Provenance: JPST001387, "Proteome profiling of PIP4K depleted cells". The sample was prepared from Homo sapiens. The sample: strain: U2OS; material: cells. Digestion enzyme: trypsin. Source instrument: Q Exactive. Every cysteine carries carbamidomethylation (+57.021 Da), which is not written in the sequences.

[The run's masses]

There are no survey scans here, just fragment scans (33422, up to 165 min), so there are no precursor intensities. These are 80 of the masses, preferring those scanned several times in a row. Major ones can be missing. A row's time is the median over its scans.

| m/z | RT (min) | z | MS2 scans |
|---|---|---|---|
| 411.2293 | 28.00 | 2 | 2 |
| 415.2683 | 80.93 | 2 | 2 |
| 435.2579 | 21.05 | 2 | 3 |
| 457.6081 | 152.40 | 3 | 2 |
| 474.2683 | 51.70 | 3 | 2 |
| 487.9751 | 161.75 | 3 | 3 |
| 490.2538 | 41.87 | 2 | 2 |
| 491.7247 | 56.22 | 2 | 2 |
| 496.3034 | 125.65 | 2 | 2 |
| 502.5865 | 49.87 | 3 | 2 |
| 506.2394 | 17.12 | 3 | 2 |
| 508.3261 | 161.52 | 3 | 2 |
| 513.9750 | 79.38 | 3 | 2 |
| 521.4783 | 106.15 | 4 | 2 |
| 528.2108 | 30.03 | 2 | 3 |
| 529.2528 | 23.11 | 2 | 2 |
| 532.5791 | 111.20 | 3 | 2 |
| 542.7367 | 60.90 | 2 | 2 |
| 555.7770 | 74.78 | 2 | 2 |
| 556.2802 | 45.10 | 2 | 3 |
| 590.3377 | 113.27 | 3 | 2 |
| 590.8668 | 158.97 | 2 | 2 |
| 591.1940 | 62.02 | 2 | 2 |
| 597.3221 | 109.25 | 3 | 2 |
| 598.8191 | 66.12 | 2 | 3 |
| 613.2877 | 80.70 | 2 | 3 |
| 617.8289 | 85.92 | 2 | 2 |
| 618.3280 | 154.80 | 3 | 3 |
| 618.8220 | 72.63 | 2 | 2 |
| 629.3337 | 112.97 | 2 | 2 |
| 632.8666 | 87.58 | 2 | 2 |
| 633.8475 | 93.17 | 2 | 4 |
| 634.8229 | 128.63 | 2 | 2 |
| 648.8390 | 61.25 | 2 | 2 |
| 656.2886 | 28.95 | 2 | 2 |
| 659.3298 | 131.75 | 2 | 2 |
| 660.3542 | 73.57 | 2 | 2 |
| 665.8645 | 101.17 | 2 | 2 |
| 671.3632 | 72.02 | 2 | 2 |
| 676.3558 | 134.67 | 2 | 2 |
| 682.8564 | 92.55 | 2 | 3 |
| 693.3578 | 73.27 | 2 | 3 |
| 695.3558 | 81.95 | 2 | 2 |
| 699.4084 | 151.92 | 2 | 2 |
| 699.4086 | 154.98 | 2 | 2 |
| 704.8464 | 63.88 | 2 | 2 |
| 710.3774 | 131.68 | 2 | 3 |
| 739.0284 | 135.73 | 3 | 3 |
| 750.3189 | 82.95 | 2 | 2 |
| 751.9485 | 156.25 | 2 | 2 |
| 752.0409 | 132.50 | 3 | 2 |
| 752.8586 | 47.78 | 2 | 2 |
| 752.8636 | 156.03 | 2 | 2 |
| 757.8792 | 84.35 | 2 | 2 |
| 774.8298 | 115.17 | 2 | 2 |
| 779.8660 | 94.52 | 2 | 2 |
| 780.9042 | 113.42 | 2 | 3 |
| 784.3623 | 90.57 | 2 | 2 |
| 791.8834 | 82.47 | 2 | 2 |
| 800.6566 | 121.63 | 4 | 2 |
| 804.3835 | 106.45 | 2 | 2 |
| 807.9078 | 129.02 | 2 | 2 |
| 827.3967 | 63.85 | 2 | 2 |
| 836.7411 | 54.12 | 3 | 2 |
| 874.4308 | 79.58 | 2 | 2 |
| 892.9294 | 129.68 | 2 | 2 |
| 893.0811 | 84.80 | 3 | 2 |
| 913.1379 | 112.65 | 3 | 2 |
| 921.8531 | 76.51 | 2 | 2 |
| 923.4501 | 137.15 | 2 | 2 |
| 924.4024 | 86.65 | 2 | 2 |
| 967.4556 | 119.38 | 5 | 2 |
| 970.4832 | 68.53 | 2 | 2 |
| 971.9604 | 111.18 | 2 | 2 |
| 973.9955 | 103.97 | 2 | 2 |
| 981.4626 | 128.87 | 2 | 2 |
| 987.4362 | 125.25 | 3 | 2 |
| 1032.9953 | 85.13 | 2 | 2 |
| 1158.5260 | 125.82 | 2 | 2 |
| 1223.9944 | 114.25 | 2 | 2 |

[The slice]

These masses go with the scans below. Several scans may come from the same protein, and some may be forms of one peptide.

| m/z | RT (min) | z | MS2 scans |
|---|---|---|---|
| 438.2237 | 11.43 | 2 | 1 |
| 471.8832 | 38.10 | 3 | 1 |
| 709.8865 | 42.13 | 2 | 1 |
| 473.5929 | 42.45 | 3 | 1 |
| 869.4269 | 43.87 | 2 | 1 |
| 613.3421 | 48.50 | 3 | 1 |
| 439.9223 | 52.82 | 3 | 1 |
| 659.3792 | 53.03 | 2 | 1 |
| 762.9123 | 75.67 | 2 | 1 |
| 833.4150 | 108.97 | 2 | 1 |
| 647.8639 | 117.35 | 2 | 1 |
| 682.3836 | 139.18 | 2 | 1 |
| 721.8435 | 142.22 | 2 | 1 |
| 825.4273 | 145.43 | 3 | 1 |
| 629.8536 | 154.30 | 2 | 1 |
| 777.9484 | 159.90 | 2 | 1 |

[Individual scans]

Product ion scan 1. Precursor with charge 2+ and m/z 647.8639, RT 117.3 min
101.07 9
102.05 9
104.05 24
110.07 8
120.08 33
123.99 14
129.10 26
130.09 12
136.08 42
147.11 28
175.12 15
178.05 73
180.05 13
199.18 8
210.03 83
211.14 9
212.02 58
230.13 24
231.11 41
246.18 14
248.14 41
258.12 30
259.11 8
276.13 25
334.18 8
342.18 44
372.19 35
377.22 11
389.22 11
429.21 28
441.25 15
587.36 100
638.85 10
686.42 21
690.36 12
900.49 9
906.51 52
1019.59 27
Ion assignments:
147.11	y1 +K
246.18	y2 +V
377.22	y3 +M
587.36	y5 +PI
906.51	y8 +GYV
1019.59	y9 +L
276.13	b2 +QF
389.22	b3 +L
129.10	y1-H2O
130.09	y1-NH3
258.12	b2-H2O
259.11	b2-NH3
372.19	b3-NH3
429.21	b4-NH3
690.36	b6-H2O
900.49	b8-H2O
101.07	a1
248.14	a2
638.85	prec-H2O 2+
211.14	int. PI
231.11	int. MV
334.18	int. LGY
342.18	int. PIM
441.25	int. VPIM
104.05	Imm-M
120.08	Imm-F
136.08	Imm-Y
Rank 1: QFLGYVPIMVK
ID confidence: high
Competing matches: none
Source protein: DNA-directed RNA polymerase I subunit RPA2 (POLR1B, Q9H9Y6)

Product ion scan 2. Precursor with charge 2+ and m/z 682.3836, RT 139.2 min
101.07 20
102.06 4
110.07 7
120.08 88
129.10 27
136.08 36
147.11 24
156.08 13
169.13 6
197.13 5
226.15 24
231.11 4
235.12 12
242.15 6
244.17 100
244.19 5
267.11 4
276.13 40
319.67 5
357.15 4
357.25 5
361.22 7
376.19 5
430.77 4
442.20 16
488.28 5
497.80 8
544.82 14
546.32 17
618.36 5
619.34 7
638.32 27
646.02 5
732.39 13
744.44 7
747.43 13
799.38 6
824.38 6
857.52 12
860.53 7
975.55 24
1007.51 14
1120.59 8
Ion assignments:
147.11	y1 +K
244.17	y2 +P
357.25	y3 +L
619.34	y5 +DF
747.43	y6 +K
860.53	y7 +L
430.77	y7 2+
975.55	y8 +D
488.28	y8 2+
544.82	y9 2+ +L
618.36	y10 2+ +F
276.13	b3 +AGF
1007.51	b9
1120.59	b10 +L
129.10	y1-H2O
226.15	y2-H2O
101.07	a2
376.19	int. FLD
120.08	Imm-F
Rank 1: AGFLDLKDFLPK
ID confidence: high
Competing matches: none
Source protein: Talin-1 (TLN1, Q9Y490)

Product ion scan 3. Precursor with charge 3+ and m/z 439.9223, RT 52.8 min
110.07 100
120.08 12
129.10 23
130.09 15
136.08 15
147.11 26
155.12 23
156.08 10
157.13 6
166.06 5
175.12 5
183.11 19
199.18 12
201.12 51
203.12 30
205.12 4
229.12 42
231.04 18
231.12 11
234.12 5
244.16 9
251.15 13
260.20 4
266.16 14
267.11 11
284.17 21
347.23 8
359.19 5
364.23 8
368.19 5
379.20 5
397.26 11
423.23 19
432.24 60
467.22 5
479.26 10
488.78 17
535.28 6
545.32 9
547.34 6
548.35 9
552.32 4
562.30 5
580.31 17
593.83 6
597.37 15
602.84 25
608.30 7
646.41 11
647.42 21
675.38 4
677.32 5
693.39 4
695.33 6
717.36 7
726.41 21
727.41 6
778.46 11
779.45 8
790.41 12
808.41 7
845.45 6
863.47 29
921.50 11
Ion assignments:
147.11	y1 +K
284.17	y2 +H
397.26	y3 +L
597.37	y5 +SI
726.41	y6 +E
863.47	y7 +H
432.24	y7 2+
488.78	y8 2+ +I
545.32	y9 2+ +L
602.84	y10 2+ +D
229.12	b2 +LD
808.41	b7
921.50	b8 +I
129.10	y1-H2O
130.09	y1-NH3
266.16	y2-H2O
845.45	y7-H2O
423.23	y7-H2O 2+
593.83	y10-H2O 2+
790.41	b7-H2O
201.12	a2
251.15	int. IH
267.11	int. HE
364.23	int. LIH
467.22	int. IHES
479.26	int. DLIH
110.07	Imm-H
Rank 1: LDLIHESILHK
ID confidence: high
Competing matches: none
Source protein: Eukaryotic translation initiation factor 4 gamma 2 (EIF4G2, P78344)

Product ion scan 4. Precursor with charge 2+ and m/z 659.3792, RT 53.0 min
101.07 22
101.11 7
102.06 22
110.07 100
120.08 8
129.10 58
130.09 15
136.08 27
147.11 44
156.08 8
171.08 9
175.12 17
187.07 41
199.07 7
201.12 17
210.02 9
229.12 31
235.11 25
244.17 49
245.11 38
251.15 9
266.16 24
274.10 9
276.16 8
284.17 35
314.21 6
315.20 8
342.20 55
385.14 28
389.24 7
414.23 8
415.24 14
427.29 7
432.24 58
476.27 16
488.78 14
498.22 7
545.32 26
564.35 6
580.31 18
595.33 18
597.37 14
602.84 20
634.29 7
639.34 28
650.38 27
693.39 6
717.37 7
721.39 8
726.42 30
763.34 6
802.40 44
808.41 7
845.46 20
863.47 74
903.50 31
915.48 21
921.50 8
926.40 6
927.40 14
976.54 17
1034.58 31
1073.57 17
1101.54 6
The same neutral mass as scan 3, at another charge and at about the same time. The peaks in common include scan 3's y2, y5, y6, y7, y7 2+, y8 2+, y9 2+ and y10 2+.
Ion assignments:
147.11	y1 +K
284.17	y2 +H
597.37	y5 +SIL
726.42	y6 +E
863.47	y7 +H
432.24	y7 2+
976.54	y8 +I
488.78	y8 2+
545.32	y9 2+ +L
602.84	y10 2+ +D
229.12	b2 +LD
342.20	b3 +L
721.39	b6 +IHE
808.41	b7 +S
921.50	b8 +I
1034.58	b9 +L
129.10	y1-H2O
130.09	y1-NH3
266.16	y2-H2O
845.46	y7-H2O
903.50	b8-H2O
201.12	a2
314.21	a3
693.39	a6
650.38	prec-H2O 2+
251.15	int. IH
101.11	Imm-K
102.06	Imm-E
110.07	Imm-H
Rank 1: LDLIHESILHK
ID confidence: high
Competing matches: none
Source protein: Eukaryotic translation initiation factor 4 gamma 2 (EIF4G2, P78344)

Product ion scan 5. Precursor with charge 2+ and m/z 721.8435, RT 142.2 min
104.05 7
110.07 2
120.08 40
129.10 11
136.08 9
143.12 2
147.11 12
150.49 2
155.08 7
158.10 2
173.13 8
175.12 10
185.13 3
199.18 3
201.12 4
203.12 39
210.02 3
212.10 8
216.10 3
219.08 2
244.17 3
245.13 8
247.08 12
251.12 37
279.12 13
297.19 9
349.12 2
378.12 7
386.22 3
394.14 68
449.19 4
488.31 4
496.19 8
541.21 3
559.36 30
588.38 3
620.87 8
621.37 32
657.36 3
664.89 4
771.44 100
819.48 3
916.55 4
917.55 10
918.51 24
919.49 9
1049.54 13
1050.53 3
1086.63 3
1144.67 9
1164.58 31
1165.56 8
Ion assignments:
175.12	y1 +R
488.31	y4 +SLI
559.36	y5 +A
771.44	y7 +PD
386.22	y7 2+
918.51	y8 +F
1049.54	y9 +M
1164.58	y10 +D
279.12	b2 +FM
394.14	b3 +D
657.36	y6-NH3
251.12	a2
173.13	int. SL-CO
201.12	int. SL
219.08	int. MD-CO
247.08	int. MD
378.12	int. MDM
104.05	Imm-M
120.08	Imm-F
Rank 1: FMDMFPDASLIR
ID confidence: high
Competing matches: none
Source protein: ATP-dependent RNA helicase SUPV3L1, mitochondrial (SUPV3L1, Q8IYB8)

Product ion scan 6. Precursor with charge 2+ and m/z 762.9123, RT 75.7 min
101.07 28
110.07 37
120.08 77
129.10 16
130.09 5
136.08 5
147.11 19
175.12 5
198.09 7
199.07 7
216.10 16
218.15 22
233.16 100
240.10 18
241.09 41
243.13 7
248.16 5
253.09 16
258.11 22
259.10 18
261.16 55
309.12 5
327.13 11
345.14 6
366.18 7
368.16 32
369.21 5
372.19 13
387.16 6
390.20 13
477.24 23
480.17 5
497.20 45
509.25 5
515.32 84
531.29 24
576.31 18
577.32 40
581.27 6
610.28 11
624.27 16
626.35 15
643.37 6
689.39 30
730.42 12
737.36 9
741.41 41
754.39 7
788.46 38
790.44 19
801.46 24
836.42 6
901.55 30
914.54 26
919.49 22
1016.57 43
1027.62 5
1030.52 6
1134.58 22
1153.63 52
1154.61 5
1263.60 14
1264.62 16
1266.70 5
Ion assignments:
175.12	y1 +R
477.24	y5
576.31	y6 +V
689.39	y7 +L
788.46	y8 +V
901.55	y9 +I
1016.57	y10 +D
1153.63	y11 +H
577.32	y11 2+
1266.70	y12 +I
259.10	b2 +[Carbamyl]-SQ
372.19	b3 +I
509.25	b4 +H
624.27	b5 +D
737.36	b6 +I
836.42	b7 +V
241.09	b2-H2O
754.39	prec-NH3 2+
366.18	int. IHD
101.07	Imm-Q
110.07	Imm-H
Rank 1: [Carbamyl]-SQIHDIVLVGGSTR
ID confidence: medium
Competing matches: none
Source protein: Heat shock cognate 71 kDa protein (HSPA8, P11142), if the peptide is right

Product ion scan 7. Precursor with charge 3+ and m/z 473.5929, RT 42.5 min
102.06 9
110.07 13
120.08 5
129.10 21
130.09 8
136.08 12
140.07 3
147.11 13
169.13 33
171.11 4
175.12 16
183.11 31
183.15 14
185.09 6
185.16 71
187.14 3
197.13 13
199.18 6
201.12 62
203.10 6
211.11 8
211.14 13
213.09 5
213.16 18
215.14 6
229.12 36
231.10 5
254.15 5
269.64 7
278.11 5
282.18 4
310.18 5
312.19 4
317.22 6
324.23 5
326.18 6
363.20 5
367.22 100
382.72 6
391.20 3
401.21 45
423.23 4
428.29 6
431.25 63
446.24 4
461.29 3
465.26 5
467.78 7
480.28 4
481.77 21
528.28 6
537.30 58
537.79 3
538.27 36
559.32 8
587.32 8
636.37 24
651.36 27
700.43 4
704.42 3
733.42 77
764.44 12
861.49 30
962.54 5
Ion assignments:
175.12	y1 +R
401.21	y3 +PE
538.27	y4 +H
269.64	y4 2+
651.36	y5 +L
326.18	y5 2+
764.44	y6 +L
382.72	y6 2+
861.49	y7 +P
431.25	y7 2+
962.54	y8 +T
481.77	y8 2+
229.12	b2 +EV
587.32	y10-NH3 2+
211.11	b2-H2O
310.18	b3-H2O
102.06	a1
201.12	a2
183.15	int. PL-CO
203.10	int. ET-CO
211.14	int. PL
213.09	int. ET-H2O
231.10	int. ET
312.19	int. TPL
324.23	int. PLL
461.29	int. PLLH
110.07	Imm-H
Rank 1: EVVETPLLHPER
ID confidence: high
Competing matches: none
Source protein: 26S proteasome regulatory subunit 7 (PSMC2, P35998)

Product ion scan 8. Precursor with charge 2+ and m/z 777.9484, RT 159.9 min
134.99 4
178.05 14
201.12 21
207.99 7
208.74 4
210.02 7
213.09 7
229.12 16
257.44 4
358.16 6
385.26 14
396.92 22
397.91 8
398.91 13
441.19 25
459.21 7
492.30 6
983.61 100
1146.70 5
Ion assignments:
385.26	y3 +PIR
983.61	y9
492.30	y9 2+
229.12	b2 +DL
358.16	b3 +E
459.21	b4 +T
441.19	b4-H2O
201.12	a2
Rank 1: DLETLPFGIALPIR
ID confidence: fairly high
Competing matches: none
Source protein: Anaphase-promoting complex subunit 1 (ANAPC1, Q9H1A4)

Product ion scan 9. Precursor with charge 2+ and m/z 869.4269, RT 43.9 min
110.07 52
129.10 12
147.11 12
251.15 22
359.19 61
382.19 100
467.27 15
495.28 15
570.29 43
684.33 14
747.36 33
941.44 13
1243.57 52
Ion assignments:
147.11	y1 +K
359.19	y3 +PD
570.29	y5 +PN
684.33	y6 +N
1243.57	y11
747.36	y13 2+ +HL
382.19	b3 +LMH
495.28	b4 +L
941.44	b8
129.10	y1-H2O
251.15	int. HL
110.07	Imm-H
Rank 1: LMHLTSEELNPNPDK
ID confidence: high
Competing matches: none
Source protein: NudC domain-containing protein 1 (NUDCD1, Q96RS6)

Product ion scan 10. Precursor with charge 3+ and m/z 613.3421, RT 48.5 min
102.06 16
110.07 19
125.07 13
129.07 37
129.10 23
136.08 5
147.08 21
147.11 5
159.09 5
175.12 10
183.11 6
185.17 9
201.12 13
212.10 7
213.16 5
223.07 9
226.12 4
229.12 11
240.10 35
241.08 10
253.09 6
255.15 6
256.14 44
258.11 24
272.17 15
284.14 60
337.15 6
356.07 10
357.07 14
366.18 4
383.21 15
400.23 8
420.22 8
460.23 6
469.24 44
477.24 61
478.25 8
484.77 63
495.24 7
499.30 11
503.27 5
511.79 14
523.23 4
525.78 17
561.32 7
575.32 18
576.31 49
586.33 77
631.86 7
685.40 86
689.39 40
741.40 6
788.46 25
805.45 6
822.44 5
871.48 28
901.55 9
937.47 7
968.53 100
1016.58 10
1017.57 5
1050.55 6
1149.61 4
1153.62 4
Ion assignments:
175.12	y1 +R
420.22	y4 +GST
477.24	y5 +G
576.31	y6 +V
689.39	y7 +L
788.46	y8 +V
901.55	y9 +I
1016.58	y10 +D
1153.62	y11 +H
741.40	y14 2+ +SQI
805.45	y15 2+ +K
229.12	b2 +LD
685.40	b6
822.44	b7 +H
937.47	b8 +D
469.24	b8 2+
1050.55	b9 +I
525.78	b9 2+
1149.61	b10 +V
575.32	b10 2+
631.86	b11 2+ +L
460.23	b8-H2O 2+
201.12	a2
366.18	int. IHD
110.07	Imm-H
Rank 1: LDKSQIHDIVLVGGSTR
ID confidence: high
Competing matches: none
Source protein: Heat shock cognate 71 kDa protein (HSPA8, P11142)
Likely co-fragmented peptide: EQPWVSVQPR [z=2] - b2 258.11, y2 272.17, y3 400.23, y4 499.30, y5 586.33, y7 871.48, y8 968.53

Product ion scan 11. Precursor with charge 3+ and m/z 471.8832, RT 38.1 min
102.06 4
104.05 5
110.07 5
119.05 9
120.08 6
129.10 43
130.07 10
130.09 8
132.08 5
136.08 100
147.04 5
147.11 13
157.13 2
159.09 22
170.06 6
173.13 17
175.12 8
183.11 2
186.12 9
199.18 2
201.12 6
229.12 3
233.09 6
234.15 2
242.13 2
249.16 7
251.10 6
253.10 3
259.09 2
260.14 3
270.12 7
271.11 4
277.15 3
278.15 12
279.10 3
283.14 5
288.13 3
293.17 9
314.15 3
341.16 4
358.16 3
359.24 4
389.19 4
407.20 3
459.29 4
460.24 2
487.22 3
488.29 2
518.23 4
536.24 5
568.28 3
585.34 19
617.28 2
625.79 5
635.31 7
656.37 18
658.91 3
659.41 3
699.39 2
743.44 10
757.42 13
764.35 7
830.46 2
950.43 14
Ion assignments:
147.11	y1 +K
278.15	y2 +M
407.20	y3 +E
536.24	y4 +E
635.31	y5 +V
764.35	y6 +E
950.43	y7 +W
568.28	y9 2+ +GK
625.79	y10 2+ +D
279.10	b2 +YD
129.10	y1-H2O
130.09	y1-NH3
389.19	y3-H2O
518.23	y4-H2O
617.28	y10-NH3 2+
251.10	a2
186.12	int. GK
201.12	int. EV-CO
229.12	int. EV
259.09	int. EE
358.16	int. EVE
102.06	Imm-E
104.05	Imm-M
136.08	Imm-Y
159.09	Imm-W
Rank 1: YDGKWEVEEMK
ID confidence: high
Competing matches: none
Source protein: Calnexin (CANX, P27824)

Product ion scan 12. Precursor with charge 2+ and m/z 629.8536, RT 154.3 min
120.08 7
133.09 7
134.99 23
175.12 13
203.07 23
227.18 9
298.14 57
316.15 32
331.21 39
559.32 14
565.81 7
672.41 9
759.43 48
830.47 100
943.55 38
Ion assignments:
175.12	y1 +R
331.21	y3 +GV
559.32	y5 +LD
672.41	y6 +L
759.43	y7 +S
830.47	y8 +A
943.55	y9 +L
203.07	b2 +DS
316.15	b3 +L
298.14	b3-H2O
227.18	int. LL
Rank 1: DSLLASLLDGVR
ID confidence: high
Competing matches: none
Source protein: DnaJ homolog subfamily C member 13 (DNAJC13, O75165)

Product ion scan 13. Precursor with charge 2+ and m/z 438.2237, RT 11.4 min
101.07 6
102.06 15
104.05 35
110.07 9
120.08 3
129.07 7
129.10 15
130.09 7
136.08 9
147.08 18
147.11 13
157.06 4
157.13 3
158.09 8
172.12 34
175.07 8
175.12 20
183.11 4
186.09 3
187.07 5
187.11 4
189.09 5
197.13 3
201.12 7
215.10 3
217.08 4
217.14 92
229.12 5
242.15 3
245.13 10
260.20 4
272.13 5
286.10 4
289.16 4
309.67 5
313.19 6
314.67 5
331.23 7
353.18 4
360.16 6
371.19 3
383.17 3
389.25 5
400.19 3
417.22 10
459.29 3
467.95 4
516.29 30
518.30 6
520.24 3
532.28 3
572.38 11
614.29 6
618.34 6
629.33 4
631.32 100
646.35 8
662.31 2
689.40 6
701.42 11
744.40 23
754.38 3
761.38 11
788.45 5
Ion assignments:
175.12	y1 +R
289.16	y2 +N
417.22	y3 +Q
516.29	y4 +V
631.32	y5 +D
744.40	y6 +I
245.13	b2 +MI
360.16	b3 +D
158.09	y1-NH3
272.13	y2-NH3
400.19	y3-NH3
614.29	y5-NH3
217.14	a2
187.11	int. DV-CO
201.12	int. ID-CO
215.10	int. DV
229.12	int. ID
101.07	Imm-Q
104.05	Imm-M
Rank 1: MIDVQNR
ID confidence: high
Competing matches: none
Source protein: GDP-L-fucose synthase (GFUS, Q13630)

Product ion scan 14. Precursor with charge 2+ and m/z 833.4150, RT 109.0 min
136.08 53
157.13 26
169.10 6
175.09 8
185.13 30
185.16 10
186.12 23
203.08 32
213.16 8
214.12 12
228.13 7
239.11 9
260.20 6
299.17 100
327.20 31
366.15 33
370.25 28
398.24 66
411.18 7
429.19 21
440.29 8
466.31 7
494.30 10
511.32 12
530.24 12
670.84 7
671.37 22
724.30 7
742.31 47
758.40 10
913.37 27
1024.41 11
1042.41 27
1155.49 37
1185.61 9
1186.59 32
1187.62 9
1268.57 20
Ion assignments: -
Rank 1: none found

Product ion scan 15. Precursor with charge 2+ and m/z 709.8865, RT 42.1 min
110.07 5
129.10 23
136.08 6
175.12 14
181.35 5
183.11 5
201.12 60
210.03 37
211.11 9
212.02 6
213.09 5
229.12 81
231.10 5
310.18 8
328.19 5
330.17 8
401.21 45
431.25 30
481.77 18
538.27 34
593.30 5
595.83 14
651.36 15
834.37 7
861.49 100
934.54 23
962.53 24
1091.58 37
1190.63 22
Same neutral mass as scan 7, at another charge and at about the same time. Shared peaks include scan 7's y1, y3, y4, y5, y7, y7 2+, y8 and y8 2+.
Ion assignments:
175.12	y1 +R
401.21	y3 +PE
538.27	y4 +H
651.36	y5 +L
861.49	y7 +PL
431.25	y7 2+
962.53	y8 +T
481.77	y8 2+
1091.58	y9 +E
595.83	y10 2+ +V
229.12	b2 +EV
328.19	b3 +V
211.11	b2-H2O
310.18	b3-H2O
201.12	a2
213.09	int. ET-H2O
231.10	int. ET
330.17	int. VET
110.07	Imm-H
Rank 1: EVVETPLLHPER
ID confidence: high
Competing matches: none
Source protein: 26S proteasome regulatory subunit 7 (PSMC2, P35998)

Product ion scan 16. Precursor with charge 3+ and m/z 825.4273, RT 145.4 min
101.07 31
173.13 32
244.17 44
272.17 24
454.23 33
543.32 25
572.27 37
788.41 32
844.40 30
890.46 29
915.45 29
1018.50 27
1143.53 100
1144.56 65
Ion assignments:
272.17	y2 +PR
543.32	y5 +TGL
844.40	y8 +EGD
915.45	y9 +A
1143.53	y11 +PM
572.27	y11 2+
454.23	b4
890.46	b8
1018.50	b9 +Q
101.07	Imm-Q
Rank 1: DPIQPPELQLVTPMAEGDTGLPR
ID confidence: fairly high
Competing matches: none
Source protein: Ubiquitin carboxyl-terminal hydrolase 19 (USP19, O94966)

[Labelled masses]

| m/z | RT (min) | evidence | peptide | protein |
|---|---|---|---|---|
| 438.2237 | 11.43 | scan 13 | MIDVQNR | GFUS |
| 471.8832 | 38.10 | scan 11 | YDGKWEVEEMK | CANX |
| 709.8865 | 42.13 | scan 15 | EVVETPLLHPER | PSMC2 |
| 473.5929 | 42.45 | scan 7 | EVVETPLLHPER | PSMC2 |
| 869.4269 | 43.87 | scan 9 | LMHLTSEELNPNPDK | NUDCD1 |
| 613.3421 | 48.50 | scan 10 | LDKSQIHDIVLVGGSTR | HSPA8 |
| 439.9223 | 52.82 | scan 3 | LDLIHESILHK | EIF4G2 |
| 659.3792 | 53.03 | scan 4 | LDLIHESILHK | EIF4G2 |
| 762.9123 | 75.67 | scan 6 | [Carbamyl]-SQIHDIVLVGGSTR (uncertain) | HSPA8, if the peptide is right |
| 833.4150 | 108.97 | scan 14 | not assigned | - |
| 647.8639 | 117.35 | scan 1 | QFLGYVPIMVK | POLR1B |
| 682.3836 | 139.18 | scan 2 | AGFLDLKDFLPK | TLN1 |
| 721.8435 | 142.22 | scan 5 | FMDMFPDASLIR | SUPV3L1 |
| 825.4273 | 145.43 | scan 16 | DPIQPPELQLVTPMAEGDTGLPR | USP19 |
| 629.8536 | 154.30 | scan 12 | DSLLASLLDGVR | DNAJC13 |
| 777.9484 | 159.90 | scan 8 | DLETLPFGIALPIR | ANAPC1 |